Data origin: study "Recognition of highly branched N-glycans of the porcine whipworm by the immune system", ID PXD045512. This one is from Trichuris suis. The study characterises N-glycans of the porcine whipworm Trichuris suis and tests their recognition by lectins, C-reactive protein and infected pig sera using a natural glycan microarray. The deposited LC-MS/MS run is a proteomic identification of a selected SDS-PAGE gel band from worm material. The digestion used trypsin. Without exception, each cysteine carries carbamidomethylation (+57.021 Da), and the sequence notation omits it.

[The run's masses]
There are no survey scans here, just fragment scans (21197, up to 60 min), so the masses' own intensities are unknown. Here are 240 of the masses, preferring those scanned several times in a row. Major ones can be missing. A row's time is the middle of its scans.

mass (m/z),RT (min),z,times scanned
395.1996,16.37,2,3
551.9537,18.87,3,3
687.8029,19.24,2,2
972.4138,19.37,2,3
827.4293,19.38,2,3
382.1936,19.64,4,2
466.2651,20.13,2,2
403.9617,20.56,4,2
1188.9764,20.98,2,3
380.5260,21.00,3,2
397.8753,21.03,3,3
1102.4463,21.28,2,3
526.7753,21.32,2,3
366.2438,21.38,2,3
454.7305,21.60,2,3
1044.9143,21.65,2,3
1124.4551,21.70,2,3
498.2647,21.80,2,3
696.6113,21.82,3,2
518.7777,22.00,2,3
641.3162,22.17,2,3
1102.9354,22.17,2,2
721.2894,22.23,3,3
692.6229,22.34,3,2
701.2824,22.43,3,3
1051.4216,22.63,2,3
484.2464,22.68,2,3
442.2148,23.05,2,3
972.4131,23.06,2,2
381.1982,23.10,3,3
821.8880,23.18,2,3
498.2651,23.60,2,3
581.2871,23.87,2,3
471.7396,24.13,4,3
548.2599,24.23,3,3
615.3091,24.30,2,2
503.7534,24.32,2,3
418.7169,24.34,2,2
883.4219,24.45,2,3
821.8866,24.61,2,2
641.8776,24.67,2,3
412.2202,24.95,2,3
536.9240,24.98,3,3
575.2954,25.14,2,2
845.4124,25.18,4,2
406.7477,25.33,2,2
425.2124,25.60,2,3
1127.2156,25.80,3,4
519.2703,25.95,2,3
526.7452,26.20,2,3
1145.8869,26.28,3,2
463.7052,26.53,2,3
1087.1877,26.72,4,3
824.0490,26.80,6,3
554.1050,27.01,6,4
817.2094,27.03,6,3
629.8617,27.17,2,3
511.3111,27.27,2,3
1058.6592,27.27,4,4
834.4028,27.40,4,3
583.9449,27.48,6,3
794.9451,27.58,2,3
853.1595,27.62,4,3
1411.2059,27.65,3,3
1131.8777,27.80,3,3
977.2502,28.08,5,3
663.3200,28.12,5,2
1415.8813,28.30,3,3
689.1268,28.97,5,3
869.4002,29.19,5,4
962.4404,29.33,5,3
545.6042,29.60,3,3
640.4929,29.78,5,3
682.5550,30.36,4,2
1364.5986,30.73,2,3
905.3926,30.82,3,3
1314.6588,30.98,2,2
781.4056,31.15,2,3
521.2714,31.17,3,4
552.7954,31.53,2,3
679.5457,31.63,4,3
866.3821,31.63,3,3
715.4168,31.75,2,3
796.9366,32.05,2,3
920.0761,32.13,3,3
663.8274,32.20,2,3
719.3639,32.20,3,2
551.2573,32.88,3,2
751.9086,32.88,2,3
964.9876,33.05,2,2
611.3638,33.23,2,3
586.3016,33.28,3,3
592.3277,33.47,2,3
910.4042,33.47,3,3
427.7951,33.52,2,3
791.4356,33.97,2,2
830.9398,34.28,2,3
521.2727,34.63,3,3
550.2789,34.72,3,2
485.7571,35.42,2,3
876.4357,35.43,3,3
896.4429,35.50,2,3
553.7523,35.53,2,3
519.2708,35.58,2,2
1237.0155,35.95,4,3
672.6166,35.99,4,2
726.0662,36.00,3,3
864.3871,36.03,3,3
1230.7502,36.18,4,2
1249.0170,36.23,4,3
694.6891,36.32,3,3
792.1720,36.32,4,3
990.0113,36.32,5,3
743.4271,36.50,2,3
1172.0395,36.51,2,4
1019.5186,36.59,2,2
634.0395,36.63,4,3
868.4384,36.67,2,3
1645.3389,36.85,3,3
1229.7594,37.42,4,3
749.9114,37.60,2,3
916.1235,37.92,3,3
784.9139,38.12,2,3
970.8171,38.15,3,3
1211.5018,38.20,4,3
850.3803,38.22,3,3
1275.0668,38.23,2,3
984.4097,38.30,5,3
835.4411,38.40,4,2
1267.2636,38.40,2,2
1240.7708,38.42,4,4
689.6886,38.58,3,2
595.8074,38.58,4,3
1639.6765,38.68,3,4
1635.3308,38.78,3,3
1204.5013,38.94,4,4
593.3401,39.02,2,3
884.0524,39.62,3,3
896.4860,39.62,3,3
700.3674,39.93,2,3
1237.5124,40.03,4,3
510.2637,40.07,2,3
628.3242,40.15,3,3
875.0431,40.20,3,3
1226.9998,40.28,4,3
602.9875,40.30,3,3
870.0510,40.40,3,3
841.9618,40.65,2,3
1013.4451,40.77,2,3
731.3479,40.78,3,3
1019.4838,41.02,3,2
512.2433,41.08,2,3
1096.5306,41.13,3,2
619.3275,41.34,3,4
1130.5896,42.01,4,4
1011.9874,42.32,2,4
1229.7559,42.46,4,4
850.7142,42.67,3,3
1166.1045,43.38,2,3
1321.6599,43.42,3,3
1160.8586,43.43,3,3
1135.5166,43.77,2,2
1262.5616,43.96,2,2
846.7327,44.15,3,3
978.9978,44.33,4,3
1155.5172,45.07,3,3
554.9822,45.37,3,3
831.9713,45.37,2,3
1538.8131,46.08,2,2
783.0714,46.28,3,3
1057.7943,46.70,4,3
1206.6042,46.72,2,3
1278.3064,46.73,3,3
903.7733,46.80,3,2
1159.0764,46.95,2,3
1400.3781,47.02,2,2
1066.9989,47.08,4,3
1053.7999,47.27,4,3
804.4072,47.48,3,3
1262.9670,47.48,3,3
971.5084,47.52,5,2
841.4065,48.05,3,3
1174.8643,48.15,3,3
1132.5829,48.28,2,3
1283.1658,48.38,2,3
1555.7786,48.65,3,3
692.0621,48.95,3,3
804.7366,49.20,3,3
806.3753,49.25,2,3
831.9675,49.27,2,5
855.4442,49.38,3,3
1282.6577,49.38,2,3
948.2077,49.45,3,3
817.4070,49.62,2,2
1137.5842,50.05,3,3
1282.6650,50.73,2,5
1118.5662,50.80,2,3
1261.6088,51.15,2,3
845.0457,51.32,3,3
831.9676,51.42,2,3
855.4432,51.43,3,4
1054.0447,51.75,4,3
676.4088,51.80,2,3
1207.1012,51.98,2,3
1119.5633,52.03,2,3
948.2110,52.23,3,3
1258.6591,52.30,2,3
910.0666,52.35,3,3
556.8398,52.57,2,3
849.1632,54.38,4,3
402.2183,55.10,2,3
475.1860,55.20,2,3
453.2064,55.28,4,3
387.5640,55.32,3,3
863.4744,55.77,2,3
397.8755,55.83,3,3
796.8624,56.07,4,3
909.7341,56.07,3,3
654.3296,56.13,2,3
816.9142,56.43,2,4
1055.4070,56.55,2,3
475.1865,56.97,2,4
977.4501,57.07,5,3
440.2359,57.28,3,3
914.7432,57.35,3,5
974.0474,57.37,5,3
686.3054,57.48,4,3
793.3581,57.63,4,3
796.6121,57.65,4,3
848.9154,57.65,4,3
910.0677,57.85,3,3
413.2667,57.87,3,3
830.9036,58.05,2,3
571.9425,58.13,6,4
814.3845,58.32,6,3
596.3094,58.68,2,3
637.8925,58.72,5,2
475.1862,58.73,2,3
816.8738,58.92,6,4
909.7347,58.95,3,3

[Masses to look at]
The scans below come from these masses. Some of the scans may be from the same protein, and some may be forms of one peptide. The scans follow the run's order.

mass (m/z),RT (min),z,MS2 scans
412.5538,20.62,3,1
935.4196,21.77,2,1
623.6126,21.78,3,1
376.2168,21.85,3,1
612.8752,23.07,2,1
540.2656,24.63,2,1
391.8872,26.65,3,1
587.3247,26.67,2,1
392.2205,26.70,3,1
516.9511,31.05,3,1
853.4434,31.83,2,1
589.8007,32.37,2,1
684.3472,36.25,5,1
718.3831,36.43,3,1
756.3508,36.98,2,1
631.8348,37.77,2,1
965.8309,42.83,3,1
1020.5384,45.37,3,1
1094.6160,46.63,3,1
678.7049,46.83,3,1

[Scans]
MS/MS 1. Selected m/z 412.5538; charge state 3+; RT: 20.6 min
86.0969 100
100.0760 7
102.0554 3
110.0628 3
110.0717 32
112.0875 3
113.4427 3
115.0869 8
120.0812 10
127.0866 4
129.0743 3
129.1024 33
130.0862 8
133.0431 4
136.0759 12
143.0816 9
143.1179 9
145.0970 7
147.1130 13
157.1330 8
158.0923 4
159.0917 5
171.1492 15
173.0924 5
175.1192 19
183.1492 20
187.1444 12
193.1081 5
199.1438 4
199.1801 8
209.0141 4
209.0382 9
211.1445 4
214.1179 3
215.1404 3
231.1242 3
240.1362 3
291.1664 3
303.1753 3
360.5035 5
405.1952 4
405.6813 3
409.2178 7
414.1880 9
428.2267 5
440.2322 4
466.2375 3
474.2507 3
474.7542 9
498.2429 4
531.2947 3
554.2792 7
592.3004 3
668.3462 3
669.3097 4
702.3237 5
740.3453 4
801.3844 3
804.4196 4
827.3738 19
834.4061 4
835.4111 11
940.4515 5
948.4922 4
Peak assignments:
175.12: y1 +R
303.18: y2 +Q
440.23: y3 +H
554.28: y4 +N
669.31: y5 +D
740.35: y6 +A
827.37: y7 +S
414.19: y7(2+)
940.45: y8 +L
199.14: b2 +VV
158.09: y1-NH3
405.68: y7-NH3(2+)
171.15: a2
183.15: int(PL-CO)
211.14: int(PL)
86.10: imm L/I
110.07: imm H
112.09: imm R-NH3
Ranking:
  VVPLSADNHQR (99%)

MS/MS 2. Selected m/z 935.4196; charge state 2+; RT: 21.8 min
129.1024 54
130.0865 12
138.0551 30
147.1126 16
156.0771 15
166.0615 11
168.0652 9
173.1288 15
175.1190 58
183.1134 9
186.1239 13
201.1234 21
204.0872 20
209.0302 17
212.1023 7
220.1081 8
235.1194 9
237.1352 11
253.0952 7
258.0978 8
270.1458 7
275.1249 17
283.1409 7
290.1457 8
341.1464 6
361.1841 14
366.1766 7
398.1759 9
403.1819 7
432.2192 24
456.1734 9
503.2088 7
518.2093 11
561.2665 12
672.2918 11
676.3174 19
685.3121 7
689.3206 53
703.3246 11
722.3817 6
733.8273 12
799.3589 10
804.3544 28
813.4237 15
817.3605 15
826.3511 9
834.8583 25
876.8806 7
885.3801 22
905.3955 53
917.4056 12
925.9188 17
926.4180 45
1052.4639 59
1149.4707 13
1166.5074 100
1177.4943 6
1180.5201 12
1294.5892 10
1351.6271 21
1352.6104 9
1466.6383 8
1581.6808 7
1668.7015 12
Peak assignments:
175.12: y1 +R
290.15: y2 +D
361.18: y3 +A
432.22: y4 +A
561.27: y5 +E
689.32: y6 +Q
804.35: y7 +D
905.40: y8 +T
1052.46: y9 +F
1166.51: y10 +N
1294.59: y11 +K
1351.63: y12 +G
676.32: y12(2+)
1466.64: y13 +D
733.83: y13(2+)
1581.68: y14 +D
1668.70: y15 +S
834.86: y15(2+)
885.38: y16(2+) +T
201.12: b2 +VT
403.18: b4 +SD
518.21: b5 +D
703.32: b7 +GK
817.36: b8 +N
1180.52: b11 +FTD
672.29: y6-NH3
1149.47: y10-NH3
826.35: y15-NH3(2+)
183.11: b2-H2O
270.15: b3-H2O
685.31: b7-H2O
799.36: b8-H2O
173.13: a2
925.92: p-H2O(2+)
186.12: int(GK)
926.42: p-H2O(2+)+i
Ranking:
  VTSDDGKNFTDQEAADR via the M+1 peak (99%)

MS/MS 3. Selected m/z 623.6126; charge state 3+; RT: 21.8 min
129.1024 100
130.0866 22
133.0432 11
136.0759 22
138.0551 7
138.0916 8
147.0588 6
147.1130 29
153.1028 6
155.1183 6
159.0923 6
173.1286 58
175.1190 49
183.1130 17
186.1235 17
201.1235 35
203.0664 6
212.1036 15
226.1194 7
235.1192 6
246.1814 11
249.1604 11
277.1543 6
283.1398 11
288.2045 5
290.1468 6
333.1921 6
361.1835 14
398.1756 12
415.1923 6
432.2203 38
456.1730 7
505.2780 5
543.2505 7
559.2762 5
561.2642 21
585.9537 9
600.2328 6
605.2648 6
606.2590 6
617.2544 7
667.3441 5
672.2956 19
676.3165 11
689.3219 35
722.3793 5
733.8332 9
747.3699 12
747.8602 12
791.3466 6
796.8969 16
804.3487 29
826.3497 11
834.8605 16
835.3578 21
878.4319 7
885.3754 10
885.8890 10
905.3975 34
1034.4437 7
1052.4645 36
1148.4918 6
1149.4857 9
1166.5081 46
Peak assignments:
175.12: y1 +R
290.15: y2 +D
361.18: y3 +A
432.22: y4 +A
561.26: y5 +E
689.32: y6 +Q
804.35: y7 +D
905.40: y8 +T
1052.46: y9 +F
1166.51: y10 +N
676.32: y12(2+) +GK
733.83: y13(2+) +D
791.35: y14(2+) +D
834.86: y15(2+) +S
885.38: y16(2+) +T
201.12: b2 +VT
415.19: y4-NH3
543.25: y5-H2O
672.30: y6-NH3
1148.49: y10-H2O
1149.49: y10-NH3
826.35: y15-NH3(2+)
183.11: b2-H2O
173.13: a2
186.12: int(GK)
203.07: int(SD)
835.36: y15(2+)+i
Ranking:
  VTSDDGKNFTDQEAADR (99%)

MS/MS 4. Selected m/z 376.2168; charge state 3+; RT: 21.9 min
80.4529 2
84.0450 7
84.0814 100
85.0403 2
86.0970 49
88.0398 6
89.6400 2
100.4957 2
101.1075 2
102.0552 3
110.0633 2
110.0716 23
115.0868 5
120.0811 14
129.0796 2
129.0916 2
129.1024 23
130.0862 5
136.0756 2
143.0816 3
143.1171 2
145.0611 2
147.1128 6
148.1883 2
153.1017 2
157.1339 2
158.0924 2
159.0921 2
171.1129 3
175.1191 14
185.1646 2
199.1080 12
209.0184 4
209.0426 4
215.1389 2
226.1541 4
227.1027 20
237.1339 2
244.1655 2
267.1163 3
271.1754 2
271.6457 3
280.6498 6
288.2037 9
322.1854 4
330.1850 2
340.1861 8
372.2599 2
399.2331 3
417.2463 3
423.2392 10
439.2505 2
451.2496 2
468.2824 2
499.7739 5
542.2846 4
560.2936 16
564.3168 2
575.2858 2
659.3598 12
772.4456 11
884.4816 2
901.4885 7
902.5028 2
Peak assignments:
175.12: y1 +R
322.19: y2 +F
423.24: y3 +T
560.29: y4 +H
280.65: y4(2+)
659.36: y5 +V
330.19: y5(2+)
772.45: y6 +I
901.49: y7 +E
451.25: y7(2+)
499.77: y8(2+) +P
226.15: b2 +KP
468.28: b4 +EI
158.09: y1-NH3
542.28: y4-H2O
271.65: y4-H2O(2+)
101.11: a1
199.11: int(PE-CO)
227.10: int(PE)
237.13: int(VH)
340.19: int(PEI)
84.05: imm E-H2O
84.08: imm K-NH3
86.10: imm L/I
102.06: imm E
110.07: imm H
120.08: imm F
Ranking:
  KPEIVHTFR (99%)

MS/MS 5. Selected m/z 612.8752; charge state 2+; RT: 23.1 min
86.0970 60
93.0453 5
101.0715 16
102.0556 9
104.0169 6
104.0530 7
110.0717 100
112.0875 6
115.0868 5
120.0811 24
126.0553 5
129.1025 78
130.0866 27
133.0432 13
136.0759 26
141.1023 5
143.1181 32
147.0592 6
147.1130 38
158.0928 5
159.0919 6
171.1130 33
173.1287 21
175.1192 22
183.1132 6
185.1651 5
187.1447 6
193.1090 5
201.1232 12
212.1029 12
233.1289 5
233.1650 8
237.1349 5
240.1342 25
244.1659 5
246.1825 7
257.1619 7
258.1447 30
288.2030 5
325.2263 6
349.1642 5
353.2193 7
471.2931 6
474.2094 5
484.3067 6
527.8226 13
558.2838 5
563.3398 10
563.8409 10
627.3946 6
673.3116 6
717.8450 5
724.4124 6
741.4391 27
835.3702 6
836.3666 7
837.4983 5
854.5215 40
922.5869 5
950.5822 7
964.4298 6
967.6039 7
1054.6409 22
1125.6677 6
Peak assignments:
147.11: y1 +K
471.29: y4 +PVQ
627.39: y5 +R
741.44: y6 +N
854.52: y7 +L
967.60: y8 +I
1054.64: y9 +S
527.82: y9(2+)
1125.67: y10 +A
563.34: y10(2+)
171.11: b2 +VA
258.14: b3 +S
950.58: b9
129.10: y1-H2O
130.09: y1-NH3
257.16: y2-H2O
724.41: y6-NH3
837.50: y7-NH3
240.13: b3-H2O
353.22: b4-H2O
143.12: a2
922.59: a9
173.13: int(SI-CO)
183.11: int(SI-H2O)
201.12: int(SI)
86.10: imm L/I
101.07: imm Q
112.09: imm R-NH3
563.84: y10(2+)+i
Ranking:
  VASILNRPVQK (99%)

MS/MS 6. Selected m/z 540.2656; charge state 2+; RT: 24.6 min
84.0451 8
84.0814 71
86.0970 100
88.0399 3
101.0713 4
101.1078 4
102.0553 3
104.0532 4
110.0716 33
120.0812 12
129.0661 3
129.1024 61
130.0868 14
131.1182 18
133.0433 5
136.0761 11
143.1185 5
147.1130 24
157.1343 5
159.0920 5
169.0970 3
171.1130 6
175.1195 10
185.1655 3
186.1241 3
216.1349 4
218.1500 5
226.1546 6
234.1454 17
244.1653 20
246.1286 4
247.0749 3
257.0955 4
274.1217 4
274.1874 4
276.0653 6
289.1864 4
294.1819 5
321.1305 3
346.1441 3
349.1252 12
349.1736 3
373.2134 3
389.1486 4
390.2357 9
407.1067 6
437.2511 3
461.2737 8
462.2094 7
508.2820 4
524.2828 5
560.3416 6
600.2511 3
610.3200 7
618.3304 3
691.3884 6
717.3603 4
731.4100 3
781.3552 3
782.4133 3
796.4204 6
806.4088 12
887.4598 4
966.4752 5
Peak assignments:
147.11: y1 +K
218.15: y2 +A
289.19: y3 +A
390.24: y4 +T
461.27: y5 +A
560.34: y6 +V
691.39: y7 +M
806.41: y8 +D
274.12: b2 +LC
389.15: b3 +D
129.10: y1-H2O
130.09: y1-NH3
373.21: y4-NH3
246.13: a2
346.14: int(DMV)
407.11: int(CDM)
84.08: imm K-NH3
86.10: imm L/I
88.04: imm D
101.11: imm K
104.05: imm M
133.04: imm C(cam)
Ranking:
  LCDMVATAAK (99%)

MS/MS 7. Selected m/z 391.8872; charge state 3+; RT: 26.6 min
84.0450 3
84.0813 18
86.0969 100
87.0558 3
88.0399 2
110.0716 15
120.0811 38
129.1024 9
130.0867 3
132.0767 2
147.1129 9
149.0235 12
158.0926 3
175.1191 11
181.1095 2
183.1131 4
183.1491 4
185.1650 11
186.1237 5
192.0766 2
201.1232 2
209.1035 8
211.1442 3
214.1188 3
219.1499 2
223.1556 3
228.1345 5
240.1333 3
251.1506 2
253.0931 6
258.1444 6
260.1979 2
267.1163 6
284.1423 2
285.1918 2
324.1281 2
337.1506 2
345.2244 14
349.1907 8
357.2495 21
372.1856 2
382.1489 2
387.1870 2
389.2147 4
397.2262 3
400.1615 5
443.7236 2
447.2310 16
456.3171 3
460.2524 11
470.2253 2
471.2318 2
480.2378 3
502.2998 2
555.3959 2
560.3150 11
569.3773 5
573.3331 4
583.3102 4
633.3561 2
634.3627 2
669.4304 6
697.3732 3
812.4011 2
Peak assignments:
175.12: y1 +R
345.22: y3 +GI
460.25: y4 +D
573.33: y5 +L
258.14: b2 +KE
387.19: b3 +E
443.72: b8(2+)
158.09: y1-NH3
240.13: b2-H2O
583.31: b5-H2O
697.37: b6-NH3
349.19: b6-NH3(2+)
812.40: b7-NH3
84.05: imm E-H2O
84.08: imm K-NH3
86.10: imm L/I
88.04: imm D
Ranking:
  KEELTLDGIR (99%)

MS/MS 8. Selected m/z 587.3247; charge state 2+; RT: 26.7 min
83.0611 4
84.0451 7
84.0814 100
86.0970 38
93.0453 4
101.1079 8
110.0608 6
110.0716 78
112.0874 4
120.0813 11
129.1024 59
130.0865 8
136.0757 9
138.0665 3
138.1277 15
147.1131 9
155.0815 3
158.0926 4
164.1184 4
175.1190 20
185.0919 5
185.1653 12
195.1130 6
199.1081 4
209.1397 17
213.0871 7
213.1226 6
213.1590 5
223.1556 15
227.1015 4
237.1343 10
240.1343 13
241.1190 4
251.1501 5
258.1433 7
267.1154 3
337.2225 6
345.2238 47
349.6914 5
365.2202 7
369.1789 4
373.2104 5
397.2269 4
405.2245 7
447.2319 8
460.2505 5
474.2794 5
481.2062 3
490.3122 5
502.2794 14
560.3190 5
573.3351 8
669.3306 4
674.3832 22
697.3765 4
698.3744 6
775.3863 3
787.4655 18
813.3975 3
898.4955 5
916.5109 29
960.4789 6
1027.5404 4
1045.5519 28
Same neutral mass as scan 7, in a different charge state and at about the same time. Shared peaks include scan 7's b2, y1, y3, y4 and y5.
Peak assignments:
175.12: y1 +R
345.22: y3 +GI
460.25: y4 +D
573.34: y5 +L
674.38: y6 +T
787.47: y7 +L
916.51: y8 +E
1045.55: y9 +E
258.14: b2 +KE
158.09: y1-NH3
898.50: y8-H2O
1027.54: y9-H2O
240.13: b2-H2O
241.12: b2-NH3
369.18: b3-H2O
697.38: b6-NH3
101.11: a1
84.05: imm E-H2O
84.08: imm K-NH3
86.10: imm L/I
112.09: imm R-NH3
Ranking:
  KEELTLDGIR (99%)

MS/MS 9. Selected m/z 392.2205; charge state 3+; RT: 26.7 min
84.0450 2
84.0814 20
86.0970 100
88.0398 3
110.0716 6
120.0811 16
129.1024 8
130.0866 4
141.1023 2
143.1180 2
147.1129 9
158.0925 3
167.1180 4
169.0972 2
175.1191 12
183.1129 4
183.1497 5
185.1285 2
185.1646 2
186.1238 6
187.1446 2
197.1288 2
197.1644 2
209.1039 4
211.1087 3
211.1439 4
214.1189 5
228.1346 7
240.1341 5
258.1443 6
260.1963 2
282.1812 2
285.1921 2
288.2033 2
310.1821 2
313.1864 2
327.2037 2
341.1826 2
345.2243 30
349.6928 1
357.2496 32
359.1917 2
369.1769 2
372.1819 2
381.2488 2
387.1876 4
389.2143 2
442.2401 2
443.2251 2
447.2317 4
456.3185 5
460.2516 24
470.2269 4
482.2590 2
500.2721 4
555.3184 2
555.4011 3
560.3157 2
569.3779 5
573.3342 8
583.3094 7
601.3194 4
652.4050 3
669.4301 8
Peak assignments:
175.12: y1 +R
288.20: y2 +I
345.22: y3 +G
460.25: y4 +D
573.33: y5 +L
258.14: b2 +KE
387.19: b3 +E
500.27: b4 +L
601.32: b5 +T
158.09: y1-NH3
442.24: y4-H2O
443.23: y4-NH3
240.13: b2-H2O
369.18: b3-H2O
482.26: b4-H2O
583.31: b5-H2O
359.19: a3
84.05: imm E-H2O
84.08: imm K-NH3
86.10: imm L/I
88.04: imm D
Ranking:
  KEELTLDGIR via the M+1 peak (99%)

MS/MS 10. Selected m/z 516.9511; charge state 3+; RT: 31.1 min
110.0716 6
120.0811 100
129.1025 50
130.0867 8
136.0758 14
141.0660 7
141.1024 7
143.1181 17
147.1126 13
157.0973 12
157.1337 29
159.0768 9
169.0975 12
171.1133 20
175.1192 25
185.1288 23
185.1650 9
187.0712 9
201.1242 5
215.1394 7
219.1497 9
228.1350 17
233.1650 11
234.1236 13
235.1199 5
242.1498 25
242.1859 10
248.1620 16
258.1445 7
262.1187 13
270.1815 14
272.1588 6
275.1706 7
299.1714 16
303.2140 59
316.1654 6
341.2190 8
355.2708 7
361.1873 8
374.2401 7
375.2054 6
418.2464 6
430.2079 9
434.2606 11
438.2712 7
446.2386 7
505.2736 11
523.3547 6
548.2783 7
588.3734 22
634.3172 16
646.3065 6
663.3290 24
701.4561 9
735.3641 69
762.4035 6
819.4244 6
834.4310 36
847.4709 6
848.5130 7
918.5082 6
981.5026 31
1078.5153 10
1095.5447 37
Peak assignments:
175.12: y1 +R
303.21: y2 +K
418.25: y3 +D
505.27: y4 +S
634.32: y5 +E
735.36: y6 +T
834.43: y7 +V
981.50: y8 +F
1095.54: y9 +N
548.28: y9(2+)
157.10: b2 +VG
270.18: b3 +I
341.22: b4 +A
1078.52: y9-NH3
129.10: a2
242.19: a3
143.12: int(GI-CO)
157.13: int(IA-CO)
171.11: int(GI)
185.13: int(IA)
201.12: int(VT)
228.14: int(IN)
234.12: int(NF-CO)
242.15: int(GIA)
262.12: int(NF)
299.17: int(AIN)
361.19: int(NFV)
375.21: int(INF)
446.24: int(AINF)
120.08: imm F
Ranking:
  VGIAINFVTESDKR (99%)
Probably mixed in: LKIPAFNVNDSVTK/3 at m/z 515.96, with y1 147.11, y2 248.16, b3 355.27, y4 434.26, y6 663.33, y7 762.40

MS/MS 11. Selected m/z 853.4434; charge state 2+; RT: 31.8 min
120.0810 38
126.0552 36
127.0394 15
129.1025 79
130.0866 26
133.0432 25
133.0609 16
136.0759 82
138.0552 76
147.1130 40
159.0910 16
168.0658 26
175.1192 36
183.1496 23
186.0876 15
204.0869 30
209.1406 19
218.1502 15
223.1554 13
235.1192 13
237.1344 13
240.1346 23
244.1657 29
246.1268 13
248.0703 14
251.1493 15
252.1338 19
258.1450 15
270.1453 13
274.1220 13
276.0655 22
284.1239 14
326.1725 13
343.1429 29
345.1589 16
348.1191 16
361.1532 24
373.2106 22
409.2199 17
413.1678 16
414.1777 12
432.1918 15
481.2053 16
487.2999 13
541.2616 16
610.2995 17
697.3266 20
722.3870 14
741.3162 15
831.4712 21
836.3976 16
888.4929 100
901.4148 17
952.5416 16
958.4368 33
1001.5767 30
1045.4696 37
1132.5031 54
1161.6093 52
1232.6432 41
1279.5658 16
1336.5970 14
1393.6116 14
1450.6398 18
Peak assignments:
175.12: y1 +R
487.30: y4 +VVN
831.47: y8
888.49: y9 +G
1001.58: y10 +I
1161.61: y11 +C
1232.64: y12 +A
361.15: b3 +ISC
343.14: b3-H2O
345.16: int(CLA)
432.19: int(SCLA)
133.04: imm C(cam)
Ranking:
  ISCLACIGGTSVVVNR (99%)
Probably mixed in: GSLGGGFSSGGFSGGSFSR/2 at m/z 854.39, with b3 258.15, y3 409.22, y6 610.30, y7 697.33, y9 901.41, y10 958.44, y11 1045.47, y12 1132.50, y13 1279.57, y14 1336.60, y15 1393.61, y16 1450.64

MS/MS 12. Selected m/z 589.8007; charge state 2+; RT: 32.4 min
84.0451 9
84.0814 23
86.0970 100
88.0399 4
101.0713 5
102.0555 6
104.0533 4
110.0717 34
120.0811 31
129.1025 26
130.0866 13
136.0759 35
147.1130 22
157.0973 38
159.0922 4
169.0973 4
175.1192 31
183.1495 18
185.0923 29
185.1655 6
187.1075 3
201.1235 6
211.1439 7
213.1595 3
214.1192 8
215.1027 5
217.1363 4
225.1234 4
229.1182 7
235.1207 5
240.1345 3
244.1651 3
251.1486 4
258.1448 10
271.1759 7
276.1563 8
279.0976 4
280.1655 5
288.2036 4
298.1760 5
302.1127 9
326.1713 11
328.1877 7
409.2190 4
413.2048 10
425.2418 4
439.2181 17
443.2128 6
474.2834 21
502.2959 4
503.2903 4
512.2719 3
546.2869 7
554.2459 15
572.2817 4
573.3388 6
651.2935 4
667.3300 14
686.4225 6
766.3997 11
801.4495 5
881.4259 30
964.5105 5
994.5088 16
Peak assignments:
147.11: y1 +K
276.16: y2 +E
439.22: y3 +Y
554.25: y4 +D
667.33: y5 +I
766.40: y6 +V
881.43: y7 +D
994.51: y8 +L
546.29: y9(2+) +P
185.09: b2 +SP
298.18: b3 +L
413.20: b4 +D
512.27: b5 +V
129.10: y1-H2O
130.09: y1-NH3
258.14: y2-H2O
280.17: b3-H2O
157.10: a2
183.15: int(PL-CO)
185.17: int(VI-CO)
187.11: int(DV-CO)
201.12: int(LD-CO)
211.14: int(PL)
213.16: int(VI)
215.10: int(DV)
229.12: int(LD)
279.10: int(DY)
326.17: int(PLD)
328.19: int(LDV)
425.24: int(PLDV)
443.21: int(DVID)
84.05: imm E-H2O
84.08: imm K-NH3
86.10: imm L/I
88.04: imm D
102.06: imm E
136.08: imm Y
Ranking:
  SPLDVIDYEK (99%)

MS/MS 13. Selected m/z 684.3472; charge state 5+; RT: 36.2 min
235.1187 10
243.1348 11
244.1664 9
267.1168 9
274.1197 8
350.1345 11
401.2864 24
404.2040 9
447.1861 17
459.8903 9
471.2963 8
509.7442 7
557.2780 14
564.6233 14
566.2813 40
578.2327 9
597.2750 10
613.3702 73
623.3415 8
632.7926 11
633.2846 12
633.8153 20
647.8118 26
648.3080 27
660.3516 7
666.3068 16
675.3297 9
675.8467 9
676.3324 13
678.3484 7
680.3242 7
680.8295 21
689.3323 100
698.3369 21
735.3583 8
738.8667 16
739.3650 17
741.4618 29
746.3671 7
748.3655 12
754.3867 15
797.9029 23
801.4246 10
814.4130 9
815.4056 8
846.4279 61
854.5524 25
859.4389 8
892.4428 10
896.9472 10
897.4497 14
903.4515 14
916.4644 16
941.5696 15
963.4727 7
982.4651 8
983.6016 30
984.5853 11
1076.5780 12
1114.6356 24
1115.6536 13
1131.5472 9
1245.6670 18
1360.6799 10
Peak assignments:
401.29: y3 +LLR
613.37: y5 +PD
741.46: y6 +K
854.55: y7 +L
983.60: y8 +E
1114.64: y9 +M
1245.67: y10 +M
623.34: y10(2+)
1360.68: y11 +D
754.39: y12(2+) +F
797.90: y13(2+) +S
846.43: y14(2+) +P
564.62: y14(3+)
896.95: y15(2+) +T
801.42: b7
916.46: b8 +D
1131.55: b10 +TN
566.28: b10(2+)
647.81: b11(2+) +Y
698.34: b12(2+) +T
557.28: b10-H2O(2+)
689.33: b12-H2O(2+)
738.87: b13-H2O(2+)
739.37: b13-NH3(2+)
903.45: b16-H2O(2+)
243.13: int(EL)
350.13: int(SFD)
447.19: int(PSFD)
578.23: int(PSFDM)
648.31: b11(2+)+i
897.45: y15(2+)+i
Ranking:
  IATQHHLDTNYTVMTPSFDMMELKPDLLR (90%)

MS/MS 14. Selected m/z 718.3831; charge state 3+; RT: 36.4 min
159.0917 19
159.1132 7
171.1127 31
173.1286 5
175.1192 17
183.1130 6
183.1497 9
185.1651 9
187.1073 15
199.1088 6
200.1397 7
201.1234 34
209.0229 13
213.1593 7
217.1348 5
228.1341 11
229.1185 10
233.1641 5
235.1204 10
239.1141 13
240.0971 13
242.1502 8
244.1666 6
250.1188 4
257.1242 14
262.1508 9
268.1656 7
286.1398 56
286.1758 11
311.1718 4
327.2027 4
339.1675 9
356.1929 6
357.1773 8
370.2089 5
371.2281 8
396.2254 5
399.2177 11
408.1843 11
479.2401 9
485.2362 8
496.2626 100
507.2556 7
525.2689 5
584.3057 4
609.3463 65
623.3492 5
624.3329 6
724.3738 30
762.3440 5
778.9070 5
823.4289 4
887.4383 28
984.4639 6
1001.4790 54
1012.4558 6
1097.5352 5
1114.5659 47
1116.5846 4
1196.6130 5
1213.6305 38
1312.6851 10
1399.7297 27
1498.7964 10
Peak assignments:
175.12: y1 +R
262.15: y2 +S
496.26: y4 +PH
609.35: y5 +I
724.37: y6 +D
887.44: y7 +Y
1001.48: y8 +N
1114.57: y9 +I
1213.63: y10 +V
1399.73: y12 +SV
1498.80: y13 +V
171.11: b2 +GI
286.14: b3 +D
479.24: y4-NH3
1097.54: y9-NH3
1196.61: y10-NH3
823.43: b8-H2O
159.11: int(VS-CO)
185.17: int(VI-CO)
187.11: int(VS)
200.14: int(QV-CO)
201.12: int(ID-CO)
213.16: int(VI)
228.13: int(QV)
229.12: int(ID)
235.12: int(PH)
242.15: int(IQ)
257.12: int(QQ)
268.17: int(VSV-H2O)
286.18: int(VSV)
327.20: int(VIN)
356.19: int(QQV)
357.18: int(DIQ)
370.21: int(IQQ)
485.24: int(DIQQ)
Ranking:
  GIDIQQVSVVINYDIPHSR (99%)

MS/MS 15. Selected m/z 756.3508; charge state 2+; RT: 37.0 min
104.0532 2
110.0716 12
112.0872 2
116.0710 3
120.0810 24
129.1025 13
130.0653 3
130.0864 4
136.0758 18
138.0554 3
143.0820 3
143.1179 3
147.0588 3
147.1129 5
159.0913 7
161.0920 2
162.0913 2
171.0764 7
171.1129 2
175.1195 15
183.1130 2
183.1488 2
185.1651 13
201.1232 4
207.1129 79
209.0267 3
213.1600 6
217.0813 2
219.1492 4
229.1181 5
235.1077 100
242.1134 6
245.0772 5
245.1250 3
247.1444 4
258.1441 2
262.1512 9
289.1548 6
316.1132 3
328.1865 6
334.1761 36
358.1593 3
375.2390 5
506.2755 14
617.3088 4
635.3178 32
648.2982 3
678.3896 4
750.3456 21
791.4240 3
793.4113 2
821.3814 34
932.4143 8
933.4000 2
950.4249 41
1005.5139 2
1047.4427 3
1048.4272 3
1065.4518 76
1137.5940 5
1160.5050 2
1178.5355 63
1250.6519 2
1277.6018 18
Peak assignments:
175.12: y1 +R
262.15: y2 +S
375.24: y3 +L
506.28: y4 +M
635.32: y5 +E
750.35: y6 +D
821.38: y7 +A
950.42: y8 +E
1065.45: y9 +D
1178.54: y10 +L
1277.60: y11 +V
235.11: b2 +SF
334.18: b3 +V
245.13: y2-NH3
617.31: y5-H2O
932.41: y8-H2O
933.40: y8-NH3
1047.44: y9-H2O
1048.43: y9-NH3
207.11: a2
183.11: int(LS-H2O)
185.17: int(VL-CO)
201.12: int(LS)
213.16: int(VL)
217.08: int(DE-CO)
219.15: int(FV-CO)
229.12: int(LD)
245.08: int(DE)
247.14: int(FV)
316.11: int(DEA)
328.19: int(VLD)
358.16: int(LDE)
104.05: imm M
112.09: imm R-NH3
120.08: imm F
Ranking:
  SFVLDEADEMLSR (90%)

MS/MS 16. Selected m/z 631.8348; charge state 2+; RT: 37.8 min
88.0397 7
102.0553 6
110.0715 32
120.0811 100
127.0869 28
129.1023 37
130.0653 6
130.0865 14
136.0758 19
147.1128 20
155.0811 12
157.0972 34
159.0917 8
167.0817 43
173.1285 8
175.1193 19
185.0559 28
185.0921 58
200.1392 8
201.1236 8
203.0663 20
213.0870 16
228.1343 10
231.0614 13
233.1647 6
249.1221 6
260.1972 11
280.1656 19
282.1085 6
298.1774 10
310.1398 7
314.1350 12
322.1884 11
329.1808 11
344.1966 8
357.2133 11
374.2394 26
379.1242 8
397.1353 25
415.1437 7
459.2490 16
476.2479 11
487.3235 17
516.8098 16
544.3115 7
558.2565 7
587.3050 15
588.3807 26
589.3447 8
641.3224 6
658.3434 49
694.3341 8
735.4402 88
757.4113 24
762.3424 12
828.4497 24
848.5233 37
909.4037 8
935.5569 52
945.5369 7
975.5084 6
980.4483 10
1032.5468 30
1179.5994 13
Peak assignments:
147.11: y1 +K
260.20: y2 +L
374.24: y3 +N
487.32: y4 +L
735.44: y6 +FT
848.52: y7 +I
935.56: y8 +S
516.81: y9(2+) +P
231.06: b2 +DD
415.14: b4 +PS
129.10: y1-H2O
130.09: y1-NH3
357.21: y3-NH3
397.14: b4-H2O
88.04: a1
203.07: a2
280.17: int(PSI-H2O)
298.18: int(PSI)
329.18: int(TLN)
476.25: int(FTLN)
120.08: imm F
Ranking:
  DDPSIFTLNLK (99%)

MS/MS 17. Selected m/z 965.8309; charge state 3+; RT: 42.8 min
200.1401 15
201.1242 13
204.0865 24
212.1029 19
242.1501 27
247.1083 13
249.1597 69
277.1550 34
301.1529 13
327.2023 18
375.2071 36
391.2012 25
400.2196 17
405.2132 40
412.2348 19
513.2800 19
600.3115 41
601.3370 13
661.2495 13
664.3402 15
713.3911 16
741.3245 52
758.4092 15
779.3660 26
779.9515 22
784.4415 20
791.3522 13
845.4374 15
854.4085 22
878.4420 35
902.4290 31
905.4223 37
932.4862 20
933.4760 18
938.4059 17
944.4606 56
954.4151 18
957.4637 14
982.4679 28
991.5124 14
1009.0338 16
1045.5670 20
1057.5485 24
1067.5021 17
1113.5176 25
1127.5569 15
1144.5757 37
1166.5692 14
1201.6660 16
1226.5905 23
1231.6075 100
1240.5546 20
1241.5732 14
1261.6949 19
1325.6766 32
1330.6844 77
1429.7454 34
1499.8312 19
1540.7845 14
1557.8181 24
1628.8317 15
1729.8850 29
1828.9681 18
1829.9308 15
Peak assignments:
412.23: y4
513.28: y5 +T
600.31: y6 +S
713.39: y7 +L
784.44: y8 +A
944.46: y9 +C
1057.55: y10 +I
1144.58: y11 +S
1231.61: y12 +S
1330.68: y13 +V
1429.75: y14 +V
1557.82: y15 +Q
1628.83: y16 +A
1729.89: y17 +T
1828.97: y18 +V
277.16: b2 +YL
405.21: b3 +Q
954.42: b8
1067.50: b9 +I
1166.57: b10 +V
1127.56: y11-NH3
1540.78: y15-NH3
249.16: a2
201.12: int(VT)
242.15: int(LQ)
301.15: int(TAQ)
327.20: int(QVV)
400.22: int(VTAQ)
Ranking:
  YLQYEEGAIVTAQVVSSICALSTHAGK (90%)

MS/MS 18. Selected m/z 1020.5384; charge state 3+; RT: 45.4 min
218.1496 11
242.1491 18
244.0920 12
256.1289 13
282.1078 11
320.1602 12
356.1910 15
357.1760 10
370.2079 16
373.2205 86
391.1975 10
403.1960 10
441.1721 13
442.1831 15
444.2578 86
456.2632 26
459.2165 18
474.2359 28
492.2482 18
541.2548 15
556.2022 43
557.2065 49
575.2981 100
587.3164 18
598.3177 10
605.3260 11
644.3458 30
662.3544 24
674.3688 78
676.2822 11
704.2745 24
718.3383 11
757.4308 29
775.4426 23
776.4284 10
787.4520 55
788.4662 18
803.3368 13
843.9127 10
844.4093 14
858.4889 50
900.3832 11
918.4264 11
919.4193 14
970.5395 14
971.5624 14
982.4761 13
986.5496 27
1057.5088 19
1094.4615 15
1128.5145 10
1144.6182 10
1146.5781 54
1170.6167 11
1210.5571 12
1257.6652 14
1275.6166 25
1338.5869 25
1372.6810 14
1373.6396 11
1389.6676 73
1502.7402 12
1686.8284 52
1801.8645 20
Peak assignments:
373.22: y3 +PTR
444.26: y4 +A
575.30: y5 +M
674.37: y6 +V
787.45: y7 +L
858.49: y8 +A
986.55: y9 +Q
1146.58: y10 +C
1275.62: y11 +E
1389.67: y12 +N
1502.74: y13 +I
1686.83: y15 +PS
843.91: y15(2+)
1801.86: y16 +D
492.25: b5
605.33: b6 +I
662.35: b7 +G
775.44: b8 +I
356.19: y3-NH3
256.13: b3-H2O
403.20: b4-H2O
474.24: b5-H2O
587.32: b6-H2O
644.35: b7-H2O
757.43: b8-H2O
242.15: int(LQ)
244.09: int(NE)
320.16: int(ATF)
357.18: int(QID)
370.21: int(LQQ)
391.20: int(ATFA)
844.41: y15(2+)+i
Ranking:
  TATFAIGILQQIDPSINECQALVMAPTR via the M+1 peak (85%)

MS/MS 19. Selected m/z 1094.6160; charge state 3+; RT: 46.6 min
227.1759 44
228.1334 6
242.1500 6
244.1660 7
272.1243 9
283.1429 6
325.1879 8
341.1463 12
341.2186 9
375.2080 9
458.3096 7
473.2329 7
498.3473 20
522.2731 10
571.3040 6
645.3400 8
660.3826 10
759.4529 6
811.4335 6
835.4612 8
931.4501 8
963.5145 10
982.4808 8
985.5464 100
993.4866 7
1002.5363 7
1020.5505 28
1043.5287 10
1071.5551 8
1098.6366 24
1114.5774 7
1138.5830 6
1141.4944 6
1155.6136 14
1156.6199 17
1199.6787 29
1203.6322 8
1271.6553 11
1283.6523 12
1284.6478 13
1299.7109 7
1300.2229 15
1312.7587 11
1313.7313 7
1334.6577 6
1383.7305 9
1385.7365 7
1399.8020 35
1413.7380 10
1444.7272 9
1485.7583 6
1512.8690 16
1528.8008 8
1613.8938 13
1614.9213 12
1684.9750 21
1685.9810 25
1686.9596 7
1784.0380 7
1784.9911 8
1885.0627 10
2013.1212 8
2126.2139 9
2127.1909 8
Peak assignments:
244.17: y2 +PK
341.22: y3 +P
660.38: y5 +YR
759.45: y6 +V
985.55: y8 +PE
1098.64: y9 +L
1199.68: y10 +T
1312.76: y11 +L
1399.80: y12 +S
1512.87: y13 +L
1684.98: y15 +AT
1784.04: y16 +V
1885.06: y17 +T
2013.12: y18 +Q
2126.21: y19 +L
1299.71: y24(2+)
227.18: b2 +LI
1043.53: b11
1156.62: b12 +I
242.15: int(LQ)
272.12: int(VGD)
645.34: int(PEVYR)
1300.22: y24(2+)+i
1685.98: y15+i
Ranking:
  LIVGDSVSSNAILQTVATLSLTLPEVYRPPK (99%)

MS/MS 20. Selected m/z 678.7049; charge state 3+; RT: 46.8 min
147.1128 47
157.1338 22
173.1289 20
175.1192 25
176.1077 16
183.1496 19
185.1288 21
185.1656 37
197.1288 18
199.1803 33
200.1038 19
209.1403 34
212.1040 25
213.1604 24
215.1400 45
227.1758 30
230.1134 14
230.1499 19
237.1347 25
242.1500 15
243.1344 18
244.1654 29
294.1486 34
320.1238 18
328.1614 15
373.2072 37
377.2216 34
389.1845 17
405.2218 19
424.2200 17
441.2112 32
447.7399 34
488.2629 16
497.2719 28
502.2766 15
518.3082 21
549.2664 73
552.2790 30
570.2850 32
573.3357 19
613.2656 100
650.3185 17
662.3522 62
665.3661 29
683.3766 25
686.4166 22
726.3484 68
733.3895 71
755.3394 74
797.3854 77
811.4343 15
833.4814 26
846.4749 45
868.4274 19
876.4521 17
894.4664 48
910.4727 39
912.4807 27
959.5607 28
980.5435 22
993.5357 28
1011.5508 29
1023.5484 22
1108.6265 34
Peak assignments:
147.11: y1 +K
294.15: y2 +M[Oxidation]
441.21: y3 +F
613.27: y5 +GD
726.35: y6 +L
797.39: y7 +A
910.47: y8 +L
1023.55: y9 +I
243.13: b2 +EL
570.29: b5 +AQQ
683.38: b6 +I
811.43: b7 +Q
912.48: b8 +T
1011.55: b9 +V
230.15: y2-CH4SO
377.22: y3-CH4SO
549.27: y5-CH4SO
662.35: y6-CH4SO
733.39: y7-CH4SO
846.47: y8-CH4SO
959.56: y9-CH4SO
424.22: b4-H2O
552.28: b5-H2O
665.37: b6-H2O
894.47: b8-H2O
993.54: b9-H2O
215.14: a2
242.15: int(ALG)
320.12: int(GDF)
328.16: int(AQQ)
Ranking:
  ELAQQIQTVILALGDFM[Oxidation]K (99%)

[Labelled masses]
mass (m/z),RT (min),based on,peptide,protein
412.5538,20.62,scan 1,VVPLSADNHQR,Dolichyl-diphosphooligosaccharide--protein glycosyltransferase subunit 2 (A0A085LUY4)
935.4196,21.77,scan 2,VTSDDGKNFTDQEAADR via the M+1 peak,Dolichyl-diphosphooligosaccharide--protein glycosyltransferase subunit 2 (A0A085LUY4)
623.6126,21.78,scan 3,VTSDDGKNFTDQEAADR,Dolichyl-diphosphooligosaccharide--protein glycosyltransferase subunit 2 (A0A085LUY4)
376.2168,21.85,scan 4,KPEIVHTFR,Dolichyl-diphosphooligosaccharide--protein glycosyltransferase subunit 2 (A0A085LUY4)
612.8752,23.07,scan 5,VASILNRPVQK,Dolichyl-diphosphooligosaccharide--protein glycosyltransferase subunit 2 (A0A085LUY4)
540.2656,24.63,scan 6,LCDMVATAAK,Dolichyl-diphosphooligosaccharide--protein glycosyltransferase subunit 2 (A0A085LUY4)
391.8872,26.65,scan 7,KEELTLDGIR,Dolichyl-diphosphooligosaccharide--protein glycosyltransferase subunit 2 (A0A085LUY4)
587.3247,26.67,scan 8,KEELTLDGIR,Dolichyl-diphosphooligosaccharide--protein glycosyltransferase subunit 2 (A0A085LUY4)
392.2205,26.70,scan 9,KEELTLDGIR via the M+1 peak,Dolichyl-diphosphooligosaccharide--protein glycosyltransferase subunit 2 (A0A085LUY4)
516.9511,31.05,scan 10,VGIAINFVTESDKR,Dolichyl-diphosphooligosaccharide--protein glycosyltransferase subunit 2 (A0A085LUY4)
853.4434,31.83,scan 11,ISCLACIGGTSVVVNR,Dolichyl-diphosphooligosaccharide--protein glycosyltransferase subunit 2 (A0A085LUY4)
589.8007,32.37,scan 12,SPLDVIDYEK,Dolichyl-diphosphooligosaccharide--protein glycosyltransferase subunit 2 (A0A085LUY4)
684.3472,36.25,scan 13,IATQHHLDTNYTVMTPSFDMMELKPDLLR,Dolichyl-diphosphooligosaccharide--protein glycosyltransferase subunit 2 (A0A085LUY4)
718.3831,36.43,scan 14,GIDIQQVSVVINYDIPHSR,Dolichyl-diphosphooligosaccharide--protein glycosyltransferase subunit 2 (A0A085LUY4)
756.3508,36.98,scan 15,SFVLDEADEMLSR,Dolichyl-diphosphooligosaccharide--protein glycosyltransferase subunit 2 (A0A085LUY4)
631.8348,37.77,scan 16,DDPSIFTLNLK,Dolichyl-diphosphooligosaccharide--protein glycosyltransferase subunit 2 (A0A085LUY4)
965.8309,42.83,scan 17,YLQYEEGAIVTAQVVSSICALSTHAGK,Dolichyl-diphosphooligosaccharide--protein glycosyltransferase subunit 2 (A0A085LUY4)
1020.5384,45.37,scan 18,TATFAIGILQQIDPSINECQALVMAPTR via the M+1 peak,Dolichyl-diphosphooligosaccharide--protein glycosyltransferase subunit 2 (A0A085LUY4)
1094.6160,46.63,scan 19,LIVGDSVSSNAILQTVATLSLTLPEVYRPPK,Dolichyl-diphosphooligosaccharide--protein glycosyltransferase subunit 2 (A0A085LUY4)
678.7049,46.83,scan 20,ELAQQIQTVILALGDFM[Oxidation]K,Dolichyl-diphosphooligosaccharide--protein glycosyltransferase subunit 2 (A0A085LUY4)

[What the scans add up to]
- Scans 1, 2, 3, 4, 5, 6, 7, 8, 9, 10, 11, 12, 13, 14, 15, 16, 17, 18, 19 and 20: 17 peptides of Dolichyl-diphosphooligosaccharide--protein glycosyltransferase subunit 2 (M513_10335, A0A085LUY4). These scans cover residues 19-64, 102-163, 196-208, 256-265, 353-371, 387-400, 521-530, 650-676, 760-770, 798-808, 876-886 and 955-1004 of its 1102 residues.